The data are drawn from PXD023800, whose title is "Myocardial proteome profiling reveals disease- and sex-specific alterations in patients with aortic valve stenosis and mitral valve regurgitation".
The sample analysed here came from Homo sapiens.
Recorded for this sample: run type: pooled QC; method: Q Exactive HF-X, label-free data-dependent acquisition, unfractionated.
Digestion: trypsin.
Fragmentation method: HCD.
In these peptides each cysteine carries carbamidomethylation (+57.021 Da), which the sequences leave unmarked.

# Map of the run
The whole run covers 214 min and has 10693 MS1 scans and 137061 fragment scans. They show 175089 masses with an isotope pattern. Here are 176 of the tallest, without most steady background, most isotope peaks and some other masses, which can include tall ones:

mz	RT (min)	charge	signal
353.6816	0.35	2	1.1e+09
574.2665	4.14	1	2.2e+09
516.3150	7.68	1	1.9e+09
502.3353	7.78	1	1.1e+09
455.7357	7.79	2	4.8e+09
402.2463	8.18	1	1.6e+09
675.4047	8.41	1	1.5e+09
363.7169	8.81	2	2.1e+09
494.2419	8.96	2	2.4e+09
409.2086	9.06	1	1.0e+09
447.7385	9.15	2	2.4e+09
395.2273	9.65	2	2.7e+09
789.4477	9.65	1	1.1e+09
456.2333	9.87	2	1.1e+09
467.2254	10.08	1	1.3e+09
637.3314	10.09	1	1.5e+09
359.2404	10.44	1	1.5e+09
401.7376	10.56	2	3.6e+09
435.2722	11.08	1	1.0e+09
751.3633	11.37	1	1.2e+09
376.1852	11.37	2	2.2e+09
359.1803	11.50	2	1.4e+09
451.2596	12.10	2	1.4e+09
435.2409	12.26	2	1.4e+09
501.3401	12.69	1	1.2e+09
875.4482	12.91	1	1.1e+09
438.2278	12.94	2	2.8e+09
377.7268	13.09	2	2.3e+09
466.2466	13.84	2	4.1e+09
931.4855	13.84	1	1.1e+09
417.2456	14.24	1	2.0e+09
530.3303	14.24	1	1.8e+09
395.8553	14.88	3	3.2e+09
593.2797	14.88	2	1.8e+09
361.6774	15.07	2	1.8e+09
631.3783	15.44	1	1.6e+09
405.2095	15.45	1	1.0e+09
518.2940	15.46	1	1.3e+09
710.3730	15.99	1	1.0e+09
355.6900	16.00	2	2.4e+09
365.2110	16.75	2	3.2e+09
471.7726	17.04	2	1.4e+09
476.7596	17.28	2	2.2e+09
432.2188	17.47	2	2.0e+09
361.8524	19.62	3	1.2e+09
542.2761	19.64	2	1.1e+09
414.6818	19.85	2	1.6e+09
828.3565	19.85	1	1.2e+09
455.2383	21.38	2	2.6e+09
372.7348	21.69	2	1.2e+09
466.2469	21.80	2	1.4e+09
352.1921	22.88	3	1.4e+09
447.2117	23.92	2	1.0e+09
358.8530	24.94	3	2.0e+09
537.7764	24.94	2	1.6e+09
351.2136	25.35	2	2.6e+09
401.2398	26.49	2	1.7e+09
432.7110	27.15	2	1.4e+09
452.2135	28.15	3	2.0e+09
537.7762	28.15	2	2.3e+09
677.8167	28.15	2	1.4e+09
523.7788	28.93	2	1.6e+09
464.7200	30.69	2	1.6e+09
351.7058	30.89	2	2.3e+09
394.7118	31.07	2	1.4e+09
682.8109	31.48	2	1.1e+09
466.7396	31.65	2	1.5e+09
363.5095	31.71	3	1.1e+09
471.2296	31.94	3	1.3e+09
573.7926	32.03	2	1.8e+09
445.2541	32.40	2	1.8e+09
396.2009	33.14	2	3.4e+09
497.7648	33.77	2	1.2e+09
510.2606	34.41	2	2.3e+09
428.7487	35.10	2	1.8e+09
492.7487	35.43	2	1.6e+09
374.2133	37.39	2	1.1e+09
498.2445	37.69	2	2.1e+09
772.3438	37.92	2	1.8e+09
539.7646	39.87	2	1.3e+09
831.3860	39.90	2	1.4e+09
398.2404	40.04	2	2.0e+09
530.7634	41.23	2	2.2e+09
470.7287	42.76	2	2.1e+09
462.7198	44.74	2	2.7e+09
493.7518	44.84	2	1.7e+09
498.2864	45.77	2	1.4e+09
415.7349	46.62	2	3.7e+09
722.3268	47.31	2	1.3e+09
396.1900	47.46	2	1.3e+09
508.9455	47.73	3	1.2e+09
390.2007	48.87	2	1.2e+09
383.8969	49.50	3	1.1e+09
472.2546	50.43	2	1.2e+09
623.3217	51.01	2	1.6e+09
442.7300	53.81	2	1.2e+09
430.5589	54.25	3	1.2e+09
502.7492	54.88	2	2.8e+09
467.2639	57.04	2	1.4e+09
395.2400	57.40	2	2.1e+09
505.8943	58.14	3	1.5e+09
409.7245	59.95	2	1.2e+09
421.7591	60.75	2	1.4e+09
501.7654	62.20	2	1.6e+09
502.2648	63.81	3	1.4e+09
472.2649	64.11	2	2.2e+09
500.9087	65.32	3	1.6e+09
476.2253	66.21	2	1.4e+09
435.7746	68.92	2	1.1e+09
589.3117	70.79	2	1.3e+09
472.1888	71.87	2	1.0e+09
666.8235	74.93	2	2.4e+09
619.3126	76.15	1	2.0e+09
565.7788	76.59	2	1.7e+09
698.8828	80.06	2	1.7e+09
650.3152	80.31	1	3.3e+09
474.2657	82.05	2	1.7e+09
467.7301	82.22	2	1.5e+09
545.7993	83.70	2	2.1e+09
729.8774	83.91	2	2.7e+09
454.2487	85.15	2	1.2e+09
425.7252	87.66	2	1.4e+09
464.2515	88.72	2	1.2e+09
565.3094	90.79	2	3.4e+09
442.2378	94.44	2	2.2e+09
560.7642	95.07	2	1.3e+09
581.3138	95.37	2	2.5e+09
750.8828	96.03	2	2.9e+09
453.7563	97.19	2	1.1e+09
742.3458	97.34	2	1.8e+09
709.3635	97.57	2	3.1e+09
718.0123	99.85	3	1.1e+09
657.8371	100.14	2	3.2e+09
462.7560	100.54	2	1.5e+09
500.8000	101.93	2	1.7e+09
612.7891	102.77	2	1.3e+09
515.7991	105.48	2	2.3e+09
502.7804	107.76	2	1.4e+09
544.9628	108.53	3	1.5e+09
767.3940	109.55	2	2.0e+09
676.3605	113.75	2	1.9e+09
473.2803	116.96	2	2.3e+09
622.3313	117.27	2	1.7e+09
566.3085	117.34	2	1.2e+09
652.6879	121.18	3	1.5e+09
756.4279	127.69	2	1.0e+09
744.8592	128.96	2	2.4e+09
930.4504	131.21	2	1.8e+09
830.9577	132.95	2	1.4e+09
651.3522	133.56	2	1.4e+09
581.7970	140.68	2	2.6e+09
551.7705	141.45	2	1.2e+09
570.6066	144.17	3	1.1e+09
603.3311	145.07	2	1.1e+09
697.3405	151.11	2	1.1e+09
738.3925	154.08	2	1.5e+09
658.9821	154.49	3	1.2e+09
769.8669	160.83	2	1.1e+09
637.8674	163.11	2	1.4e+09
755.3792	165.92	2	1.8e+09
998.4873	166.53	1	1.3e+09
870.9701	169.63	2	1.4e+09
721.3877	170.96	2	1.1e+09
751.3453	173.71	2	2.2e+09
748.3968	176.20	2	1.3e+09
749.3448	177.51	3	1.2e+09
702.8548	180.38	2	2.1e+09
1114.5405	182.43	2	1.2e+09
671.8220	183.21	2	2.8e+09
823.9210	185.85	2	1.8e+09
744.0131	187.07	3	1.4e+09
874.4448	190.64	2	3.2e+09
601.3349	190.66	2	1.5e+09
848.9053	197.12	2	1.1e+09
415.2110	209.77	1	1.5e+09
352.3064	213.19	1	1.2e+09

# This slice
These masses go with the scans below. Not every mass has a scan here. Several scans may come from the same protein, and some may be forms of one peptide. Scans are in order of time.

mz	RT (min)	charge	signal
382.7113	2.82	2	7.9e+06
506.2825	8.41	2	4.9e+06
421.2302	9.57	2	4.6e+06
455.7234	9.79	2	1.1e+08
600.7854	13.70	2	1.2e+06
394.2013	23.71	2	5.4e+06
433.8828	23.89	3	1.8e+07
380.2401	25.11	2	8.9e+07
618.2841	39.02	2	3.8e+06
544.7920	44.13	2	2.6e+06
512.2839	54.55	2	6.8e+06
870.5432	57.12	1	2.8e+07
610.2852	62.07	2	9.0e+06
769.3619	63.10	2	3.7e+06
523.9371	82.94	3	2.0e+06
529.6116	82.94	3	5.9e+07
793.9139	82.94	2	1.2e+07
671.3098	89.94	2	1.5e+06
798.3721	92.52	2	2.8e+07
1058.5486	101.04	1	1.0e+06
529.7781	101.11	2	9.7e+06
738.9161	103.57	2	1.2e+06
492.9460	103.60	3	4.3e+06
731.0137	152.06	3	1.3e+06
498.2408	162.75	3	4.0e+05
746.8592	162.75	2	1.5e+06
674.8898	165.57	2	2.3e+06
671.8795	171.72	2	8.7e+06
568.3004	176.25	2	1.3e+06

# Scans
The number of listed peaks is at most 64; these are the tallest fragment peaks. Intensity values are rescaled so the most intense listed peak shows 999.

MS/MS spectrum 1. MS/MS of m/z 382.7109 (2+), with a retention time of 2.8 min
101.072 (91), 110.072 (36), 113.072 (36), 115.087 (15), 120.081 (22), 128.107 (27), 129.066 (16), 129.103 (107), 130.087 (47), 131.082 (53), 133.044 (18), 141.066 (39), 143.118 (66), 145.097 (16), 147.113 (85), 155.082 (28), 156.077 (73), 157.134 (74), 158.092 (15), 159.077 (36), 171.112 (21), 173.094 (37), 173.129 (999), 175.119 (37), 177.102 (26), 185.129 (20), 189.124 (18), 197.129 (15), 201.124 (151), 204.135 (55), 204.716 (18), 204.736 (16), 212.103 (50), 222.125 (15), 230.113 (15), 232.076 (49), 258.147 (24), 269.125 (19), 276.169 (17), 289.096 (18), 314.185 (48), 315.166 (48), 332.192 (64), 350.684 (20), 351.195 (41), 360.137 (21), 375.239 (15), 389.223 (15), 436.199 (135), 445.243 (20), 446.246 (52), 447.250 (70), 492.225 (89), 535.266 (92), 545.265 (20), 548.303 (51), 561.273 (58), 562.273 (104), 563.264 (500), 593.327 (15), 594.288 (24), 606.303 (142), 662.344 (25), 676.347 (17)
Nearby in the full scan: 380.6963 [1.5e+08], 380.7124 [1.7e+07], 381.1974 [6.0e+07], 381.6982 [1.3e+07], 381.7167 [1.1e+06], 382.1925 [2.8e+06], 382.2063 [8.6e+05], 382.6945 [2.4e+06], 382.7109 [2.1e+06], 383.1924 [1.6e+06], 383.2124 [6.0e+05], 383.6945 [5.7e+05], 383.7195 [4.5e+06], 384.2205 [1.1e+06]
Potential peptides: not identified

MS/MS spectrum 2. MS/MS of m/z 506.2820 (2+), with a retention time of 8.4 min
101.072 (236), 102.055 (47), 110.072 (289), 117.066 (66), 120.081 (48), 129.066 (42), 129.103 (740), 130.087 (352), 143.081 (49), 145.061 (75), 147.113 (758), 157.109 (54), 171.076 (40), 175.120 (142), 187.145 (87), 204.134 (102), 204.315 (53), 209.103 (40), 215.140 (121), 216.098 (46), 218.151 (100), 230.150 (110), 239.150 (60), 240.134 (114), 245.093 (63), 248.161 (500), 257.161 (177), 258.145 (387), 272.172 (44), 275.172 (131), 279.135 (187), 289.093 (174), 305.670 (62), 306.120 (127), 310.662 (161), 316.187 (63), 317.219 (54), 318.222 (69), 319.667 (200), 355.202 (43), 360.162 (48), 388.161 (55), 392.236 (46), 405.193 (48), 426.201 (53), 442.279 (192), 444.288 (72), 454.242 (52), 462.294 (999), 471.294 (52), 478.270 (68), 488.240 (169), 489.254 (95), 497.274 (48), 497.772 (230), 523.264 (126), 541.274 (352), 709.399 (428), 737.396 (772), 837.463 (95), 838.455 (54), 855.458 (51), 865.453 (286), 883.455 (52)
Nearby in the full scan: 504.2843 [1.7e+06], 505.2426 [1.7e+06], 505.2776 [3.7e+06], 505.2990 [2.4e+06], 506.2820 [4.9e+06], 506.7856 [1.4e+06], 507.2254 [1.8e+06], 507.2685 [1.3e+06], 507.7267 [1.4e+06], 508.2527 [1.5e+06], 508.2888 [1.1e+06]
Potential peptides:
- RPEASPVQK, confident, 99%
Protein: MAP7 domain-containing protein 1 (MAP7D1, Q3KQU3)
Annotation: 101.07 = imm Q | 102.06 = imm E | 129.10 = y_1-18 | 130.09 = y_1-17 | 147.11 = y_1 | 257.16 = y_2-18 | 258.15 = y_2-17 | 275.17 = y_2 | 310.66 = b_6-18(2+) | 319.67 = b_6(2+) | 454.24 = b_4 | 471.29 = y_4 | 497.27 = parent-18(2+) | 497.77 = parent-17(2+) | 523.26 = b_5-18 | 541.27 = b_5 | 709.40 = a_7 | 737.40 = b_7 | 837.46 = a_8 | 855.46 = y_8 | 865.45 = b_8

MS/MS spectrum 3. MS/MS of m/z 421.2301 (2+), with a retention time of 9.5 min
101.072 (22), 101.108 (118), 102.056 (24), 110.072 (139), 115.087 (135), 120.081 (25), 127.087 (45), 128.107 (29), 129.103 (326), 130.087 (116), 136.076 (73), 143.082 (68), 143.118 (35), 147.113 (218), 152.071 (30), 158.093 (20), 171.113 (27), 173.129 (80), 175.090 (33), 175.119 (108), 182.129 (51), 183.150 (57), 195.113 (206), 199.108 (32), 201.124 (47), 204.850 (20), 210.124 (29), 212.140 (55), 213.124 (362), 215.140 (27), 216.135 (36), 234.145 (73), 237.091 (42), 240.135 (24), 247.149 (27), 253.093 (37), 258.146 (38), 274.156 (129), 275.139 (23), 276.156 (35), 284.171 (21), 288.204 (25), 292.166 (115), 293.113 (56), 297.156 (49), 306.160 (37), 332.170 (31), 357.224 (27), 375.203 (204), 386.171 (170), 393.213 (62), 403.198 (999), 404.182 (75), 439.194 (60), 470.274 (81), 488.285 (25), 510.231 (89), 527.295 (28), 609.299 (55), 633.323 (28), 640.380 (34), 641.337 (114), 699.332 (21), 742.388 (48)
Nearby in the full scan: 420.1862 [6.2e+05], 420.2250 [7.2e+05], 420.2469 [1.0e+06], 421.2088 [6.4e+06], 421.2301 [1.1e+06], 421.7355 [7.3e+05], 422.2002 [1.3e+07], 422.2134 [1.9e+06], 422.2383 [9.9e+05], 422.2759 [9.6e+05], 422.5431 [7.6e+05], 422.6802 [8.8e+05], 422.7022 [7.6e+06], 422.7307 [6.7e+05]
Potential peptides:
- VTGNPTPR, fairly confident, 90%
Protein: Palladin (PALLD, Q8WX93)
Annotation: 158.09 = y_1-17 | 173.13 = a_2 | 175.12 = y_1 | 201.12 = b_2 | 240.14 = b_3-18 | 258.15 = b_3 | 470.27 = y_4 | 641.34 = y_6 | 742.39 = y_7

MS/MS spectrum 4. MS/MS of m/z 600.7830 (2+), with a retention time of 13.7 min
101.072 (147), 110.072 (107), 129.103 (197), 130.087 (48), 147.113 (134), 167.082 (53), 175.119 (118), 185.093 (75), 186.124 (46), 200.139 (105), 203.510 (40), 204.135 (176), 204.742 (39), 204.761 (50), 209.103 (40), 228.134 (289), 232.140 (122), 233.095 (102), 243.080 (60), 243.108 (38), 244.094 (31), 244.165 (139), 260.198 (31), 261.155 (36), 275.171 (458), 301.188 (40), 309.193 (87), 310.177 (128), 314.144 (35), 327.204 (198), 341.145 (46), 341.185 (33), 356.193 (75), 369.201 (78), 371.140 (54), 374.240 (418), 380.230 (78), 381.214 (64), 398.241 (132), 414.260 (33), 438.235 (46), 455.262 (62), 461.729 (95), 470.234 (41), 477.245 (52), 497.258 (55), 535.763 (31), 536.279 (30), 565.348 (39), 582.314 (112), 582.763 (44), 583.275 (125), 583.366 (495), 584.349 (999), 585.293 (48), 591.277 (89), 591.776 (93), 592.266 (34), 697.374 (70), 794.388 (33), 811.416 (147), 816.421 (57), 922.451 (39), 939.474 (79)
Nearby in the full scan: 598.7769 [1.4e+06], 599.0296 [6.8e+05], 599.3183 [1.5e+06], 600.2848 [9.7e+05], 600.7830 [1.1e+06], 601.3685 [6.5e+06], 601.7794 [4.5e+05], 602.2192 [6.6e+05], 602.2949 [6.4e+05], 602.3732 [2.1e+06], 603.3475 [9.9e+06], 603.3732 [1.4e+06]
Potential peptides: unidentified

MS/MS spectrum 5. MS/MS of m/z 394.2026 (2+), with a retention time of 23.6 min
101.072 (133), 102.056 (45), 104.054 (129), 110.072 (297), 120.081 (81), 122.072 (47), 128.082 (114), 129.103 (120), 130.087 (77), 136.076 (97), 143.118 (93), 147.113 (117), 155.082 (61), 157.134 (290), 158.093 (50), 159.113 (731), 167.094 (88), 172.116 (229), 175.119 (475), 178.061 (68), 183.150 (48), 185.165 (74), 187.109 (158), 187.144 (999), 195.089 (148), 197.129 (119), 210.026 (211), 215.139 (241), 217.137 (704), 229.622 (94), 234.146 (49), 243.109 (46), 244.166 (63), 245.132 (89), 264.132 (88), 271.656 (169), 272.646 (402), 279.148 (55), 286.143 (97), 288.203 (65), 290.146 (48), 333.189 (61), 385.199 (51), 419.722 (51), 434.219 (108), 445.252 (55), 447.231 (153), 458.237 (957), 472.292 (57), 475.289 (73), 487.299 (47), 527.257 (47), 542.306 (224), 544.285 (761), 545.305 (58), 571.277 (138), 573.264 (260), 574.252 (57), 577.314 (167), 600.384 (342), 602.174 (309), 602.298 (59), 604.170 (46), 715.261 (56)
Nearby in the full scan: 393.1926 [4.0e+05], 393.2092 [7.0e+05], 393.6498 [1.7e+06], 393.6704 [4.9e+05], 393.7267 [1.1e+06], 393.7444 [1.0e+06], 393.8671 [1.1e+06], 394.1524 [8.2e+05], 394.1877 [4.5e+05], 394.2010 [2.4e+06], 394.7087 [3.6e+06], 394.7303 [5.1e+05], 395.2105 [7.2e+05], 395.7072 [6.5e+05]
Potential peptides:
- TLDPADR, fairly confident, 95%
Protein: Integrin alpha-7 (ITGA7, Q13683)
Annotation: 158.09 = y_1-17 | 175.12 = y_1 | 187.14 = a_2 | 197.13 = b_2-18 | 215.14 = b_2 | 229.62 = y_4(2+) | 290.15 = y_2 | 385.20 = parent-18(2+) | 458.24 = y_4 | 573.26 = y_5

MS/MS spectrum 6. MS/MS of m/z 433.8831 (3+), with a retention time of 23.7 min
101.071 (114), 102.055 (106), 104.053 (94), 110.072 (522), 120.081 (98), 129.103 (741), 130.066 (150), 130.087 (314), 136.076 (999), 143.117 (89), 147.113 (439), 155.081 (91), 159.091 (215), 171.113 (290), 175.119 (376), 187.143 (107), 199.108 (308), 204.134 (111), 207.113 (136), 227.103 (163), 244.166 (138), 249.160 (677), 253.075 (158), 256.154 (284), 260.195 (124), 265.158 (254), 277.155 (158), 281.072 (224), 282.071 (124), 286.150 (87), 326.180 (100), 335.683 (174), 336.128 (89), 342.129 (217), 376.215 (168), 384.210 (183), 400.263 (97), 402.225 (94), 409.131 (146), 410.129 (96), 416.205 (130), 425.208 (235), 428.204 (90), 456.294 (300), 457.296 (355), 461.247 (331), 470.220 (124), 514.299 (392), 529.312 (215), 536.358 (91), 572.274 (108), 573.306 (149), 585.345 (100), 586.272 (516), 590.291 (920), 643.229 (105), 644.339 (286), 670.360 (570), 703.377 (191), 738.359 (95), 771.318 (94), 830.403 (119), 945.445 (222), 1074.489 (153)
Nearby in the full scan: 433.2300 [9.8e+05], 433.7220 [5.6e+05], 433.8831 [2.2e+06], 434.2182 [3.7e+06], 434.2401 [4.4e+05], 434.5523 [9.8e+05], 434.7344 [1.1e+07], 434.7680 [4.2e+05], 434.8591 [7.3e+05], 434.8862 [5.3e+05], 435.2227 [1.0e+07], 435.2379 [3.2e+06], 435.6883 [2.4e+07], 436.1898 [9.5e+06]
Potential peptides:
- KPEDWDERPK, confident, 99%
Protein: Calnexin (CANX, P27824)
Annotation: 102.06 = imm E | 129.10 = y_1-18 | 130.09 = y_1-17 | 147.11 = y_1 | 159.09 = imm W | 227.10 = b_4-17(2+) | 244.17 = y_2 | 256.15 = y_4-18(2+) | 265.16 = y_4(2+) | 342.13 = int PED | 400.26 = y_3 | 428.20 = parent-17(3+) | 470.22 = b_4 | 529.31 = y_4 | 586.27 = y_9(2+) | 644.34 = y_5 | 771.32 = b_6 | 830.40 = y_6 | 945.45 = y_7 | 1074.49 = y_8

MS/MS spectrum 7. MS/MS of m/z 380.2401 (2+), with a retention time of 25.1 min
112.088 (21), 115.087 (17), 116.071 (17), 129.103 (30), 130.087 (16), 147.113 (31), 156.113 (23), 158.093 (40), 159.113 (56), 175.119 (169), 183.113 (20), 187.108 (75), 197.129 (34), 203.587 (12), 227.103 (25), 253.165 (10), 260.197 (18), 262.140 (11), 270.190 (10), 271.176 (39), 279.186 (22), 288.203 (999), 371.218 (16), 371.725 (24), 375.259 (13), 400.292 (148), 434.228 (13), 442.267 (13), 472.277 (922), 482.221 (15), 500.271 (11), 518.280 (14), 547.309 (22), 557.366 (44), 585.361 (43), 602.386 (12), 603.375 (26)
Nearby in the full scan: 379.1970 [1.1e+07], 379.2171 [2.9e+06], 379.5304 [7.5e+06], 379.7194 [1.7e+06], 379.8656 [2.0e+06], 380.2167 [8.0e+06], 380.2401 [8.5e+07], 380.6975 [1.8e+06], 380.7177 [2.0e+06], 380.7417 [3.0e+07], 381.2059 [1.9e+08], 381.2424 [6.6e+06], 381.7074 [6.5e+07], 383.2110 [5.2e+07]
Potential peptides: no confident match

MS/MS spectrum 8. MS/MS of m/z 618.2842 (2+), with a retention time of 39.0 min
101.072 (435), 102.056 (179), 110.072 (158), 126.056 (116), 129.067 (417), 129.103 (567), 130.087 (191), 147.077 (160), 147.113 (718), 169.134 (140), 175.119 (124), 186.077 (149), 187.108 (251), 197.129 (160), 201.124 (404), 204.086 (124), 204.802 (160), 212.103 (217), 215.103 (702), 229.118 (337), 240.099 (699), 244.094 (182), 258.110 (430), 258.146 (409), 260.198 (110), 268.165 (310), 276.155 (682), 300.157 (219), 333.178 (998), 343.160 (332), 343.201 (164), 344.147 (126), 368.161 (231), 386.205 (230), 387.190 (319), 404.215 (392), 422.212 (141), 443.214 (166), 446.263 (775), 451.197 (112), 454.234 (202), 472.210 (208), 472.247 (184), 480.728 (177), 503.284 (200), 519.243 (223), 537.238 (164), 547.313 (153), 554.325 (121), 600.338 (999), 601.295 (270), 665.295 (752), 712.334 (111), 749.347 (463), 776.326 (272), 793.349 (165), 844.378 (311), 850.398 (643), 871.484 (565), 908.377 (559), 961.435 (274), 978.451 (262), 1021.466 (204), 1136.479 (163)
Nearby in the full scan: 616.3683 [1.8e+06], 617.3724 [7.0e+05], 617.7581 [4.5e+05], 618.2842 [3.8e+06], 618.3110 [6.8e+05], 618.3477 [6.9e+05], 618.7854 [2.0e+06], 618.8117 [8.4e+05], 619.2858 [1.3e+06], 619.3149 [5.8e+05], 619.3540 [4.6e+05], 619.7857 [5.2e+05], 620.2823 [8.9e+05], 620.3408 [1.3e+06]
Potential peptides:
- VDIDQGADM[+15.9949]QK, confident, 99%
Protein: Integrin alpha-7 (ITGA7, Q13683)
Annotation: 101.07 = imm Q | 129.10 = y_1-18 | 130.09 = y_1-17 | 147.11 = y_1 | 187.11 = a_2 | 215.10 = b_2 | 244.09 = int GAD | 258.15 = y_2-17 | 344.15 = int DID | 422.21 = y_3 | 443.21 = b_4 | 537.24 = y_4 | 601.30 = y_6-64 | 665.30 = y_6 | 776.33 = y_7-17 | 793.35 = y_7 | 844.38 = y_8-64 | 908.38 = y_8 | 1021.47 = y_9 | 1136.48 = y_10

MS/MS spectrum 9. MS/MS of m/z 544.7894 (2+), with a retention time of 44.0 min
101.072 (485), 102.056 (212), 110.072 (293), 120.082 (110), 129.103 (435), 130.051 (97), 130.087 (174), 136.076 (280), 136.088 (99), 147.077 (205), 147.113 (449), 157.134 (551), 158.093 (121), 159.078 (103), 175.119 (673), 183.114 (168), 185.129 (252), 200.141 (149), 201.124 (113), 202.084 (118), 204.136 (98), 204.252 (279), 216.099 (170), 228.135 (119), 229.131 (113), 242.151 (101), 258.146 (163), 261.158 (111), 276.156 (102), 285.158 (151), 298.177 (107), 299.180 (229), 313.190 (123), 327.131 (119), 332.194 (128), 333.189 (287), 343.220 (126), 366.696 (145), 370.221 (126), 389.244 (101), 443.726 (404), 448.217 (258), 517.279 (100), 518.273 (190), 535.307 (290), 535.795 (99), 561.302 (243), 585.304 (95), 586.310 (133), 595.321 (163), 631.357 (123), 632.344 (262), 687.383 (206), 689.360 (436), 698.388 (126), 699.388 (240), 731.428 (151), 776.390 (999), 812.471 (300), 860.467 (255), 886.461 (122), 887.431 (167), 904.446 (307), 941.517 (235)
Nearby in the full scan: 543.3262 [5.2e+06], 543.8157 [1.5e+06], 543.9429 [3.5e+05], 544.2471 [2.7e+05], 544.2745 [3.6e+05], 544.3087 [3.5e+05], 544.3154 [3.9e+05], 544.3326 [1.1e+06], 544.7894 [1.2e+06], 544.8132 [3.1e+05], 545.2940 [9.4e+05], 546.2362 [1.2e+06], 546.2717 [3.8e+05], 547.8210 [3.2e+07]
Potential peptides:
- ALQSGALDASR, confident, 99%
Protein: Metalloreductase STEAP4 (STEAP4, Q687X5)
Annotation: 101.07 = imm Q | 157.13 = a_2 | 158.09 = y_1-17 | 175.12 = y_1 | 185.13 = b_2 | 216.10 = int SGA | 242.15 = int GAL | 313.19 = b_3 | 333.19 = y_3 | 443.73 = y_9-18(2+) | 448.22 = y_4 | 561.30 = y_5 | 632.34 = y_6 | 689.36 = y_7 | 776.39 = y_8 | 887.43 = y_9-17 | 904.45 = y_9

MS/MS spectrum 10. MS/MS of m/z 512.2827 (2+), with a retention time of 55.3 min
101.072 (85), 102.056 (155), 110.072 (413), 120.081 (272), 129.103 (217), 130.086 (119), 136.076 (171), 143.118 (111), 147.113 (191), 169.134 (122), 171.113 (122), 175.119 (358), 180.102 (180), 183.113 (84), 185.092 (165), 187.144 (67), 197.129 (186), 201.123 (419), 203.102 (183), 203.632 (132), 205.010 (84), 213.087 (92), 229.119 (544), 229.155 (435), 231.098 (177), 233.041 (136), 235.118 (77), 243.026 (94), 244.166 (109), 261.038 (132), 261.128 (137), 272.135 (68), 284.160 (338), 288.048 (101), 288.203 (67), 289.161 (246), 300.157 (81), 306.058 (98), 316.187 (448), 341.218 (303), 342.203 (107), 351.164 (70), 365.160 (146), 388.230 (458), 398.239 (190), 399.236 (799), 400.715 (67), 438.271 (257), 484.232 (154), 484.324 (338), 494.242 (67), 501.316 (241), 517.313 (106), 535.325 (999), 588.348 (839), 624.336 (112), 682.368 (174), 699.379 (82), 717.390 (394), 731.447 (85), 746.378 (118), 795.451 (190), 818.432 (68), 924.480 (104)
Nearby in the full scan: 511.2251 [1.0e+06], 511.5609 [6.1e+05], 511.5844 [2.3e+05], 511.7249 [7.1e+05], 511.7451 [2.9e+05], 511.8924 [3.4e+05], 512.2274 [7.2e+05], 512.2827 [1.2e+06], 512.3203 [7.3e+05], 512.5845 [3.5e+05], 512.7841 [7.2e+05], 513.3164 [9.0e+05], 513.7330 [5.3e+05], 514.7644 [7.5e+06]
Potential peptides:
- VEIM[+15.9949]PPPPK, confident, 99%
Protein: Lipoamide acyltransferase component of branched-chain alpha-keto acid dehydrogenase complex, mitochondrial (DBT, P11182)
Annotation: 102.06 = imm E | 129.10 = y_1-18 | 130.09 = y_1-17 | 147.11 = y_1 | 201.12 = a_2 | 229.12 = b_2 | 244.17 = y_2 | 341.22 = y_3 | 342.20 = b_3 | 438.27 = y_4 | 535.33 = y_5 | 731.45 = y_7-64 | 795.45 = y_7 | 924.48 = y_8

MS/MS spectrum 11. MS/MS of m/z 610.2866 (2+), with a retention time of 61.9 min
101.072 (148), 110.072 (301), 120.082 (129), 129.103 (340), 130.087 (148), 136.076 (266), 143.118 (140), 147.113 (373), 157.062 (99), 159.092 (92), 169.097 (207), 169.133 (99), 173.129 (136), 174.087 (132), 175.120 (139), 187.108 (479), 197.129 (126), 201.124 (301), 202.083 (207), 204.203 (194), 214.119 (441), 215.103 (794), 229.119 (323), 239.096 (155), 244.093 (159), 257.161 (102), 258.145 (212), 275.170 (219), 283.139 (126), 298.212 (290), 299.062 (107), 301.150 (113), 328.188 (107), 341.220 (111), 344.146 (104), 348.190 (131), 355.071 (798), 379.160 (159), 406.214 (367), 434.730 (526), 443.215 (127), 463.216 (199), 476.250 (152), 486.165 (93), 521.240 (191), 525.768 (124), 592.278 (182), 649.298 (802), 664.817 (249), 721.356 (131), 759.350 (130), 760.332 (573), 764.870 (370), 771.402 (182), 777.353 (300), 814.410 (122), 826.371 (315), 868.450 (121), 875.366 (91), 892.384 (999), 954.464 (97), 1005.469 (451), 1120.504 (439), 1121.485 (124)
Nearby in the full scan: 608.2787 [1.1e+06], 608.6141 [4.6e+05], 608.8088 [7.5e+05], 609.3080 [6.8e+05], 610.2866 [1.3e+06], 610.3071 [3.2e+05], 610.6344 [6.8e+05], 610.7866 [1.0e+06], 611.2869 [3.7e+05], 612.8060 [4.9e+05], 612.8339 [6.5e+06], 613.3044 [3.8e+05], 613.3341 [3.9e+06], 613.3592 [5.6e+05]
Compared with scan 8, this peptide measures about 16.00 Da lighter. The peaks in common include that scan's b_2, b_4 and y_1. Moved by the same mass: that scan's y_3 to 406.21, y_4 to 521.24, y_6 to 649.30, y_7 to 777.35, y_8 to 892.38.
Potential peptides:
- VDIDQGADMQK, confident, 99%
Protein: Integrin alpha-7 (ITGA7, Q13683)
Annotation: 101.07 = imm Q | 129.10 = y_1-18 | 130.09 = y_1-17 | 147.11 = y_1 | 187.11 = a_2 | 201.12 = int DI-28 | 215.10 = b_2 | 229.12 = int DI | 244.09 = int DQ | 257.16 = y_2-18 | 258.15 = y_2-17 | 275.17 = y_2 | 328.19 = b_3 | 344.15 = int DID | 406.21 = y_3 | 443.22 = b_4 | 521.24 = y_4 | 592.28 = y_5 | 649.30 = y_6 | 759.35 = y_7-18 | 760.33 = y_7-17 | 777.35 = y_7 | 875.37 = y_8-17 | 892.38 = y_8 | 1005.47 = y_9 | 1120.50 = y_10

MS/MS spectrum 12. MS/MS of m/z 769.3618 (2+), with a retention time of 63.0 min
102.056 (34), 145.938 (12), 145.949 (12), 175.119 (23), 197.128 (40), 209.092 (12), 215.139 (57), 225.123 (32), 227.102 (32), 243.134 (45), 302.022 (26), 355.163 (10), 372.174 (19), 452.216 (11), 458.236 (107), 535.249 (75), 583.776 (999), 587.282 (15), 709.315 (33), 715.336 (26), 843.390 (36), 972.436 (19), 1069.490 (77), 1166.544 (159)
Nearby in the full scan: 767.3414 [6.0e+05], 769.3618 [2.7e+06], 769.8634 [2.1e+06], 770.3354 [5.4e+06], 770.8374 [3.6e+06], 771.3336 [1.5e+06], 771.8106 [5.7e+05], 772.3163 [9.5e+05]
Potential peptides:
- ELEPPEQQEPGER, confident, 99%
Protein: Integrin alpha-7 (ITGA7, Q13683)
Annotation: 102.06 = a_1 | 175.12 = y_1 | 209.09 = int EP-18 | 215.14 = a_2 | 225.12 = b_2-18 | 227.10 = int EP | 243.13 = b_2 | 355.16 = int PEQ | 372.17 = b_3 | 452.22 = int PPEQ | 458.24 = y_4 | 535.25 = y_9(2+) | 583.78 = y_10(2+) | 587.28 = y_5 | 709.32 = int PPEQQE | 715.34 = y_6 | 843.39 = y_7 | 972.44 = y_8 | 1069.49 = y_9 | 1166.54 = y_10

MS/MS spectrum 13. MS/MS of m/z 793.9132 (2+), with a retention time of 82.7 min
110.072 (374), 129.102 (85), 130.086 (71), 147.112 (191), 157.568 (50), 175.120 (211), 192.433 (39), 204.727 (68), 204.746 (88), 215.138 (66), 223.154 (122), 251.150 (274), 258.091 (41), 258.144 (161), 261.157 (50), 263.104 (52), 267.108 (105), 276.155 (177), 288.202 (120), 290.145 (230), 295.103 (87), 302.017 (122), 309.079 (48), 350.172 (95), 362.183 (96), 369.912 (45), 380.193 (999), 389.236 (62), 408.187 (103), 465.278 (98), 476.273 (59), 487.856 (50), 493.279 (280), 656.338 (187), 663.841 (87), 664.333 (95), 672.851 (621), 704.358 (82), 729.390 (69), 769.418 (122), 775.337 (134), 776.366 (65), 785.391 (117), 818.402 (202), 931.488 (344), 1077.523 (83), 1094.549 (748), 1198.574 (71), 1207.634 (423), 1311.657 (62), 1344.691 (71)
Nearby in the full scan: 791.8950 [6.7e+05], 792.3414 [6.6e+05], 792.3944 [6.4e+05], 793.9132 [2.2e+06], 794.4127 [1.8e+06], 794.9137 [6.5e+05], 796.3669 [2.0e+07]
Potential peptides:
- LEHLYLNNNSIEK, confident, 99%
Protein: Prolargin (PRELP, P51888)
Annotation: 110.07 = imm H | 129.10 = y_1-18 | 130.09 = y_1-17 | 147.11 = y_1 | 215.14 = a_2 | 223.15 = int HL-28 | 251.15 = int HL | 258.14 = y_2-18 | 267.11 = int EH | 276.16 = y_2 | 362.18 = b_3-18 | 380.19 = b_3 | 389.24 = y_3 | 476.27 = y_4 | 493.28 = b_4 | 656.34 = b_5 | 663.84 = y_11-18(2+) | 664.33 = y_11-17(2+) | 672.85 = y_11(2+) | 704.36 = y_6 | 769.42 = b_6 | 785.39 = parent-17(2+) | 818.40 = y_7 | 931.49 = y_8 | 1077.52 = y_9-17 | 1094.55 = y_9 | 1198.57 = b_10 | 1207.63 = y_10 | 1311.66 = b_11 | 1344.69 = y_11

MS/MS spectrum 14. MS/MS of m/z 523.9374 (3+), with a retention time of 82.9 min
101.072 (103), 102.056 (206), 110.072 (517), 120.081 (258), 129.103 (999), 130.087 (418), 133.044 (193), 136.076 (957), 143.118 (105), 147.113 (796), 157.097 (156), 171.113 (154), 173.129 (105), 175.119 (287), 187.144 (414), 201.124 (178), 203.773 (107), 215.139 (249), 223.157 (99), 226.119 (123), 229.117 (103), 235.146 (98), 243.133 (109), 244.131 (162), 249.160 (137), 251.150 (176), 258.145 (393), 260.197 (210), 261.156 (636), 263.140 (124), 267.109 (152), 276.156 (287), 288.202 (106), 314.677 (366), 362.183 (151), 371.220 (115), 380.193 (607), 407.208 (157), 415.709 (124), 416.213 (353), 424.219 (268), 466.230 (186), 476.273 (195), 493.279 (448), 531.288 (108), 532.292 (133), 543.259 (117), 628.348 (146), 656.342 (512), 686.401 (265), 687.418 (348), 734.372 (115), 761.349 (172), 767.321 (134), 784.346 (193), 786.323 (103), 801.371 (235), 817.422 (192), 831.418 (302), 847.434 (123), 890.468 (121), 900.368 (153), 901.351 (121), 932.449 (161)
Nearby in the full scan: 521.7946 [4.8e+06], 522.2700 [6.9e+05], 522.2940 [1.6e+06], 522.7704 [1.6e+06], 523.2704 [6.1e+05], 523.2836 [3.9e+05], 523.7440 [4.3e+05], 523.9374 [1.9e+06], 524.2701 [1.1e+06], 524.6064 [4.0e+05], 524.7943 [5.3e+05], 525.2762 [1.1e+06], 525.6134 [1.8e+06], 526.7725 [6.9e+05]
Potential peptides:
- LEHLYLNNN[-17.0265]SIEK, doubtful, 25%
- LEHLYLN[-17.0265]NNSIEK, doubtful, 25%
- LEHLYLNN[-17.0265]NSIEK, doubtful, 25%
Localization is not certain.
Protein: Prolargin (PRELP, P51888), if the peptide is right
Annotation, assuming the first: 102.06 = imm E | 110.07 = imm H | 129.10 = y_1-18 | 130.09 = y_1-17 | 136.08 = imm Y | 147.11 = y_1 | 215.14 = a_2 | 243.13 = b_2 | 258.15 = y_2-18 | 276.16 = y_2 | 362.18 = b_3-18 | 380.19 = b_3 | 476.27 = y_4 | 493.28 = b_4 | 543.26 = int EHLY | 628.35 = a_5 | 656.34 = b_5 | 784.35 = y_7-17 | 801.37 = y_7

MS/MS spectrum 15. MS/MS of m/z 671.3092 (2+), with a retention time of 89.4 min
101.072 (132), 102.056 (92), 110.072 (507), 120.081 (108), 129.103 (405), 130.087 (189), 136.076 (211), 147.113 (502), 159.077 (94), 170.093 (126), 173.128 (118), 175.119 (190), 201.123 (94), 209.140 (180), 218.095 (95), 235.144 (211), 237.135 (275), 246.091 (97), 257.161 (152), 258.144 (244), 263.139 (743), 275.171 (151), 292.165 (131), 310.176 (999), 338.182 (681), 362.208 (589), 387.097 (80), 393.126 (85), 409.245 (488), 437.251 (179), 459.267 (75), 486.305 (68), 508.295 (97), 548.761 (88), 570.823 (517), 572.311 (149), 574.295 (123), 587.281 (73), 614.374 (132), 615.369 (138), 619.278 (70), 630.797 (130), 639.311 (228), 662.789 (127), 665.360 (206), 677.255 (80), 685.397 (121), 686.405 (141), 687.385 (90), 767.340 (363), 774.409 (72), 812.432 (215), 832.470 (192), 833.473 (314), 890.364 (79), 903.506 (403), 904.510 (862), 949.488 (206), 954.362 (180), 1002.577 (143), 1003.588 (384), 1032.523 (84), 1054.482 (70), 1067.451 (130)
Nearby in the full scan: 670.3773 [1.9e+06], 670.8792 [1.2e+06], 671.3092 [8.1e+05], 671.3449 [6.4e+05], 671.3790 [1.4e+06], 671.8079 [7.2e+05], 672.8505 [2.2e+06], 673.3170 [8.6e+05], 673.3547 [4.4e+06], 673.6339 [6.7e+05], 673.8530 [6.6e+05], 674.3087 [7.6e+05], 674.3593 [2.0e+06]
Potential peptides:
- TGESSLPFESCK, fairly confident, 90%
Protein: ATP-binding cassette sub-family C member 9 (ABCC9, O60706)
Annotation: 102.06 = imm E | 120.08 = imm F | 129.10 = y_1-18 | 130.09 = y_1-17 | 147.11 = y_1 | 159.08 = b_2 | 662.79 = parent-17(2+) | 767.34 = y_6 | 1054.48 = y_9

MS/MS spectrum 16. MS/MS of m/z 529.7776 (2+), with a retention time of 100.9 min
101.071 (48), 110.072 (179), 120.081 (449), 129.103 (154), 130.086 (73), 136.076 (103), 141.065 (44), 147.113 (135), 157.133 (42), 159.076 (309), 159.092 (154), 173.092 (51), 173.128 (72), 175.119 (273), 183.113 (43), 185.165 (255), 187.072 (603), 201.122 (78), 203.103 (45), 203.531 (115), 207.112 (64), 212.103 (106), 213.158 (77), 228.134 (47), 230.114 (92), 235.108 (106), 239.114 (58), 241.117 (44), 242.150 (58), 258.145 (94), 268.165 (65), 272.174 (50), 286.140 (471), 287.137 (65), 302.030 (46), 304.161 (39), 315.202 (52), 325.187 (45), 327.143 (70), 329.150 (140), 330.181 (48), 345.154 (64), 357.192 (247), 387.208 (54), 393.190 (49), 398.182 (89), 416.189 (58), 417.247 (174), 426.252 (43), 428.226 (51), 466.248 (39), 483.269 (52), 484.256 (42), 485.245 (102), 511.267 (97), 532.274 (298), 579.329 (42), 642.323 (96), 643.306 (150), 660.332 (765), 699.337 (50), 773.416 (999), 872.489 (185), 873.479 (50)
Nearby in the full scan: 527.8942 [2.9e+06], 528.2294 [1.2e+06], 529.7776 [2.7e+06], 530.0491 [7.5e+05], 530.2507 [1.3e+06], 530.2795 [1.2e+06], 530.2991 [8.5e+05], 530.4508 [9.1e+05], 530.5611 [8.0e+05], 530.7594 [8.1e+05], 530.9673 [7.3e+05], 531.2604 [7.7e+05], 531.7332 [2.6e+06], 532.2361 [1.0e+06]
Potential peptides:
- DAVIQDLER, confident, 99%
Protein: Palladin (PALLD, Q8WX93)
Annotation: 101.07 = imm Q | 159.08 = a_2 | 175.12 = y_1 | 185.17 = int VI-28 | 187.07 = b_2 | 213.16 = int VI | 242.15 = int IQ | 258.15 = a_3 | 286.14 = b_3 | 287.14 = y_2-17 | 304.16 = y_2 | 387.21 = y_6(2+) | 417.25 = y_3 | 532.27 = y_4 | 642.32 = y_5-18 | 643.31 = y_5-17 | 660.33 = y_5 | 773.42 = y_6 | 872.49 = y_7

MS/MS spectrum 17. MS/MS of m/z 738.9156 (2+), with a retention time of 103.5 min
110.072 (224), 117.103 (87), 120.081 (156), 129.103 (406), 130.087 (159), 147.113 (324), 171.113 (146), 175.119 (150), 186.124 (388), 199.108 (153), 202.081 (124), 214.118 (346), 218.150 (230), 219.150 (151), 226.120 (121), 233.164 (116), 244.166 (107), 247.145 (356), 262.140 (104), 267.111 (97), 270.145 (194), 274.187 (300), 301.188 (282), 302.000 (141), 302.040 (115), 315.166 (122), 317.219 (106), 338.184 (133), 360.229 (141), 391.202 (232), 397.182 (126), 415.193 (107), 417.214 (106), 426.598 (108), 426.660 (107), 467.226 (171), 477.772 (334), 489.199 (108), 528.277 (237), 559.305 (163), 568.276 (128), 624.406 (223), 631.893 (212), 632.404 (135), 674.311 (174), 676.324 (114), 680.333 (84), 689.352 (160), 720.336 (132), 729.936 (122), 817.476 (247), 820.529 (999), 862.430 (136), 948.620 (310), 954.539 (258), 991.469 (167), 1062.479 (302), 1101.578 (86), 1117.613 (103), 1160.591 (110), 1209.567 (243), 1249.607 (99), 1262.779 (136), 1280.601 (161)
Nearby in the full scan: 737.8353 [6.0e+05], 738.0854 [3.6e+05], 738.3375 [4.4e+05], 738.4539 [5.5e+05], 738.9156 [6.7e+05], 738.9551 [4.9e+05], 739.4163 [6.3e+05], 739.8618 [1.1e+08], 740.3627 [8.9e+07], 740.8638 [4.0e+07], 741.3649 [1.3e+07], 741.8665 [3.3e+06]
Potential peptides:
- VFIYHGSSLGVVAK, confident, 99%
Protein: Integrin alpha-7 (ITGA7, Q13683)
Annotation: 110.07 = imm H | 120.08 = imm F | 129.10 = y_1-18 | 130.09 = y_1-17 | 147.11 = y_1 | 218.15 = y_2 | 219.15 = a_2 | 247.15 = b_2 | 317.22 = y_3 | 360.23 = b_3 | 477.77 = y_10(2+) | 559.31 = y_11(2+) | 817.48 = y_9 | 954.54 = y_10 | 1117.61 = y_11

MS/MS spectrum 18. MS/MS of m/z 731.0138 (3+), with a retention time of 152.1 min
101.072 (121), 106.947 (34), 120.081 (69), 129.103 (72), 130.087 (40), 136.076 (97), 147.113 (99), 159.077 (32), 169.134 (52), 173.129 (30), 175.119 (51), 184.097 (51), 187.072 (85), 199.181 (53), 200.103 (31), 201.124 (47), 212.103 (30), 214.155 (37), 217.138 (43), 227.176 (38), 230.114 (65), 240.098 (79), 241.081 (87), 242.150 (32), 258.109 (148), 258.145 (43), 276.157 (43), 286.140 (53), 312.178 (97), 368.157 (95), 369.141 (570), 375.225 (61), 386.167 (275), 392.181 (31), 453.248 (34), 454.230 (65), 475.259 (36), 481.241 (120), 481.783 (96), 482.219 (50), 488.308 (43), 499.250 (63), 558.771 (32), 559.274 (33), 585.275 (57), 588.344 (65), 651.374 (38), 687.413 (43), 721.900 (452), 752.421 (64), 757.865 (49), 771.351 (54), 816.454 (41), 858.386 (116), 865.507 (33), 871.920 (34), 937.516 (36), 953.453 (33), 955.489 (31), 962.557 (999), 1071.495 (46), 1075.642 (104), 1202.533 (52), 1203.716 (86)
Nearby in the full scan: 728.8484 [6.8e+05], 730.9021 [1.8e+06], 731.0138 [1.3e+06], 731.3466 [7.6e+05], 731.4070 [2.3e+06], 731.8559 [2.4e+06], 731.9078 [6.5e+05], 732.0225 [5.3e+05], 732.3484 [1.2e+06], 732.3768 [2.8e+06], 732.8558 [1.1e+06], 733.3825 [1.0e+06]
Potential peptides:
- GEVYK[+100.0160]AQIMNVSWSADHR, fairly confident, 90%
Protein: Lipoamide acyltransferase component of branched-chain alpha-keto acid dehydrogenase complex, mitochondrial (DBT, P11182)
Annotation: 101.07 = imm Q | 136.08 = imm Y | 159.08 = a_2 | 175.12 = y_1 | 187.07 = b_2 | 258.15 = a_3 | 286.14 = b_3 | 312.18 = y_2 | 585.28 = y_5 | 757.87 = y_13(2+) | 771.35 = y_6 | 858.39 = y_7 | 871.92 = y_14(2+) | 953.45 = y_15(2+) | 1071.50 = y_9 | 1202.53 = y_10

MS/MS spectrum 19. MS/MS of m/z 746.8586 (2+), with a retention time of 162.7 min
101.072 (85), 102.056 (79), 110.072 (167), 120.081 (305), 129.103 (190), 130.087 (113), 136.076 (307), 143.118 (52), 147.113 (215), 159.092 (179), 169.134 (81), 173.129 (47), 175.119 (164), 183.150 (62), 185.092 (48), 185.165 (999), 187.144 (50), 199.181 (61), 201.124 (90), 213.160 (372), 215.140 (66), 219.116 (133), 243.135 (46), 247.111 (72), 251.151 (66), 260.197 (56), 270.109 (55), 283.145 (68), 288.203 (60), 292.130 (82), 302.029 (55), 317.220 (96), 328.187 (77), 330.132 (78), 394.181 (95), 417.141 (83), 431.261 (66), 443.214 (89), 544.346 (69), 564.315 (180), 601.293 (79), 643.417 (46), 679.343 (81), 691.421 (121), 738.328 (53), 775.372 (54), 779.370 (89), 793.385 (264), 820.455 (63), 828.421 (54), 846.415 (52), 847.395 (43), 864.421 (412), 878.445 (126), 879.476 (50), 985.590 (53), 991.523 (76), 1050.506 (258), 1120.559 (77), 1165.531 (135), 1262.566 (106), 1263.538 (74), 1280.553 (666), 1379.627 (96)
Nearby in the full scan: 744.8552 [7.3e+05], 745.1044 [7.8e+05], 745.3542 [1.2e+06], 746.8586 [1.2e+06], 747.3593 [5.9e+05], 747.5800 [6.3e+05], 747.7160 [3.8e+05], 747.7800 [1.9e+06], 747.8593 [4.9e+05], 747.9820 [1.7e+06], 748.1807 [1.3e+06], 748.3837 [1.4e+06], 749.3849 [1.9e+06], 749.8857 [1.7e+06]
Potential peptides:
- IVDDWANDGW[+3.9949]GLK, fairly confident, 90%
Protein: Calnexin (CANX, P27824)
Annotation: 129.10 = y_1-18 | 130.09 = y_1-17 | 147.11 = y_1 | 159.09 = imm W | 185.17 = a_2 | 213.16 = b_2 | 260.20 = y_2 | 317.22 = y_3 | 328.19 = b_3 | 330.13 = int VDD | 417.14 = int DDW | 443.21 = b_4 | 564.32 = y_5 | 679.34 = y_6 | 775.37 = y_7-18 | 793.39 = y_7 | 846.42 = y_8-18 | 847.40 = y_8-17 | 864.42 = y_8 | 1050.51 = y_9 | 1165.53 = y_10 | 1263.54 = y_11-17 | 1280.55 = y_11 | 1379.63 = y_12

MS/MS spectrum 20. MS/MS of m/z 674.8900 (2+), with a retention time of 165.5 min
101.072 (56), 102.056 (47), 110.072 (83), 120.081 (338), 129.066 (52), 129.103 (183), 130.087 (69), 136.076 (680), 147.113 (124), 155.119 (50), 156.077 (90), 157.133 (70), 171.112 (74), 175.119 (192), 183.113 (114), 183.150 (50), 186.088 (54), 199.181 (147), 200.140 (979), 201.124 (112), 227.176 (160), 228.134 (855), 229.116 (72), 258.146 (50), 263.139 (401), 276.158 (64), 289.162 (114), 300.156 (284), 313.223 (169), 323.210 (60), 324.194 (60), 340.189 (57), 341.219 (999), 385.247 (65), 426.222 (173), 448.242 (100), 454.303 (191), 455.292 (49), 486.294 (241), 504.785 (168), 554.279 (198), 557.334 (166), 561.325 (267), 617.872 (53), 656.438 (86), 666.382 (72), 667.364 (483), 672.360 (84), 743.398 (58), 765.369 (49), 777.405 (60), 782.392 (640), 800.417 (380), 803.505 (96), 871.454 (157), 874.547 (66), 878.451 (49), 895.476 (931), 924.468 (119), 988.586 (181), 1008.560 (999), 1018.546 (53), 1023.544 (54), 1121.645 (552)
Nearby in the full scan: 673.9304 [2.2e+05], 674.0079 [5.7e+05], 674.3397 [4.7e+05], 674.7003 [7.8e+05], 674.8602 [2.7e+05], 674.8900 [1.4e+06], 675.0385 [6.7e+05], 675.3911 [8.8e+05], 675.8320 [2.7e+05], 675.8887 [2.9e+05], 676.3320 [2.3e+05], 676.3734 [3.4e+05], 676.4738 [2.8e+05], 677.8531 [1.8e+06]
Potential peptides:
- NLLLLDLQHNR, confident, 99%
Protein: Prolargin (PRELP, P51888)
Annotation: 101.07 = imm Q | 110.07 = imm H | 175.12 = y_1 | 199.18 = int LL-28 | 200.14 = a_2 | 227.18 = int LL | 228.13 = b_2 | 289.16 = y_2 | 313.22 = a_3 | 323.21 = b_3-18 | 324.19 = b_3-17 | 341.22 = b_3 | 426.22 = y_3 | 448.24 = y_7(2+) | 454.30 = b_4 | 504.79 = y_8(2+) | 554.28 = y_4 | 561.33 = y_9(2+) | 617.87 = y_10(2+) | 666.38 = parent-17(2+) | 667.36 = y_5 | 765.37 = y_6-17 | 782.39 = y_6 | 878.45 = y_7-17 | 895.48 = y_7 | 1008.56 = y_8 | 1121.65 = y_9

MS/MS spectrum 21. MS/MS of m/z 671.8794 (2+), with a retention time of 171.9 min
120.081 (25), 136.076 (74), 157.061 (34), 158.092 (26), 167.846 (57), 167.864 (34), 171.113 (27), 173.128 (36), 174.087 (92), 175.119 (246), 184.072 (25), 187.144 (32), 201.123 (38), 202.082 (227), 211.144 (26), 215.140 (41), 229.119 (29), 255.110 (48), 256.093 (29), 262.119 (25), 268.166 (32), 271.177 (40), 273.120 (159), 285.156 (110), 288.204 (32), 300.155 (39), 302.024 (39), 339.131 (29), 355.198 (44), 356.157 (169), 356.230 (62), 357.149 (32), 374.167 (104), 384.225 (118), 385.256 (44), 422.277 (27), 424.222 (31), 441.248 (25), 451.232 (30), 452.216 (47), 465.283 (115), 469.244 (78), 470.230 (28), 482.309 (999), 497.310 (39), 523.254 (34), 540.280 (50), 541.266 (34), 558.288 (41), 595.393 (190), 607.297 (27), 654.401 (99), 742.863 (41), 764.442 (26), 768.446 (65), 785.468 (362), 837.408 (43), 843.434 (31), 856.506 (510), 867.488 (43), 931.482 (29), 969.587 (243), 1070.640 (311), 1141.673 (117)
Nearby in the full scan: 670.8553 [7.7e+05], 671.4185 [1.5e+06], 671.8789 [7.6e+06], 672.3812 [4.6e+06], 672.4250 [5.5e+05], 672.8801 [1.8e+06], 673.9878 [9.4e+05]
Potential peptides: none found

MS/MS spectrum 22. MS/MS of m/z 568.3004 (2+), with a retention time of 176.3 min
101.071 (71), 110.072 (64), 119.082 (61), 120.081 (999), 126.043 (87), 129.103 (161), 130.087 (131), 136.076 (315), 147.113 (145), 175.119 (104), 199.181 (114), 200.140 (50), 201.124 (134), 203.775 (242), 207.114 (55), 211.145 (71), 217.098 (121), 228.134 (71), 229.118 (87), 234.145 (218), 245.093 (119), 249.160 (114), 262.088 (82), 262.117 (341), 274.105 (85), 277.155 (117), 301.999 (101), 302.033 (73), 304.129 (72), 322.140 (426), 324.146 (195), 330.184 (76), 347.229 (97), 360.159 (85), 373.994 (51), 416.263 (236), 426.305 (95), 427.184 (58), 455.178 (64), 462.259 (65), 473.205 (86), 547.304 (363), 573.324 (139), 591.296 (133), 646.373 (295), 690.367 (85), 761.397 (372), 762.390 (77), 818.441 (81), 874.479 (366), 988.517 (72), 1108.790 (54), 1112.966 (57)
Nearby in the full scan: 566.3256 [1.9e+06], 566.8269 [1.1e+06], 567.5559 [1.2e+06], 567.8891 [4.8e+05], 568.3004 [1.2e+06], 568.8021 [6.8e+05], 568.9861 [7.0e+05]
Potential peptides:
- FNLDVMGALR, confident, 99%
Protein: Integrin alpha-7 (ITGA7, Q13683)
Annotation: 120.08 = imm F | 175.12 = y_1 | 200.14 = int NL-28 | 201.12 = int LD-28 | 228.13 = int NL | 229.12 = int LD | 245.09 = b_2-17 | 262.12 = b_2 | 416.26 = y_4 | 473.21 = b_4-17 | 547.30 = y_5 | 646.37 = y_6 | 761.40 = y_7 | 874.48 = y_8 | 988.52 = y_9

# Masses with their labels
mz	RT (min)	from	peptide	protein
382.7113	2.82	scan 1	not assigned	-
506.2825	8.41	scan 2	RPEASPVQK	MAP7D1
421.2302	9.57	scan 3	VTGNPTPR	PALLD
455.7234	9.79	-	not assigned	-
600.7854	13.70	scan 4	not assigned	-
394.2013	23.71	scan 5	TLDPADR	ITGA7
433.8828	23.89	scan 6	KPEDWDERPK	CANX
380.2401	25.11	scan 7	not assigned	-
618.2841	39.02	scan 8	VDIDQGADM[+15.9949]QK	ITGA7
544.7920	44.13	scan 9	ALQSGALDASR	STEAP4
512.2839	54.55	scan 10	VEIM[+15.9949]PPPPK	DBT
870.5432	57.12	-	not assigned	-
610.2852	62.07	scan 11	VDIDQGADMQK	ITGA7
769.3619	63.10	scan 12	ELEPPEQQEPGER	ITGA7
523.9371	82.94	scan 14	LEHLYLNNN[-17.0265]SIEK (only a guess)	PRELP, if the peptide is right
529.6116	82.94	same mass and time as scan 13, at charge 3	LEHLYLNNNSIEK	PRELP
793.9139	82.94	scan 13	LEHLYLNNNSIEK	PRELP
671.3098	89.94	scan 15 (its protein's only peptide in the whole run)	TGESSLPFESCK	ABCC9 (rests on one peptide)
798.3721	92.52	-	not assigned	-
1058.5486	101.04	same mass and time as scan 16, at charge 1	DAVIQDLER	PALLD
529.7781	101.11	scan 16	DAVIQDLER	PALLD
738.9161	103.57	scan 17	VFIYHGSSLGVVAK	ITGA7
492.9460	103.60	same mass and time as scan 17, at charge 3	VFIYHGSSLGVVAK	ITGA7
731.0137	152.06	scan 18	GEVYK[+100.0160]AQIMNVSWSADHR	DBT
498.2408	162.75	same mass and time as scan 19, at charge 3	IVDDWANDGW[+3.9949]GLK	CANX
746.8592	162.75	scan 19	IVDDWANDGW[+3.9949]GLK	CANX
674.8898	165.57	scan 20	NLLLLDLQHNR	PRELP
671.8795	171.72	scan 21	not assigned	-
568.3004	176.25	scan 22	FNLDVMGALR	ITGA7

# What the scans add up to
- Scans 3 and 16: 2 peptides of Palladin (PALLD, Q8WX93). These scans cover residues 294-301 and 902-910 of its 1383 residues.
- Scans 5, 8, 11, 12, 17 and 22: 5 peptides of Integrin alpha-7 (ITGA7, Q13683). These scans cover residues 34-43, 106-116, 287-293, 455-468 and 959-971 of its 1181 residues.
- Scans 6 and 19: 2 peptides of Calnexin (CANX, P27824). These scans cover residues 283-292 and 446-458 of its 592 residues.
- Scans 10 and 18: 2 peptides of Lipoamide acyltransferase component of branched-chain alpha-keto acid dehydrogenase complex, mitochondrial (DBT, P11182). These scans cover residues 223-231 and 436-453 of its 482 residues.
- Scans 13 and 20: 2 peptides of Prolargin (PRELP, P51888). These scans cover residues 196-206 and 313-325 of its 382 residues. Scan 14 may belong here too.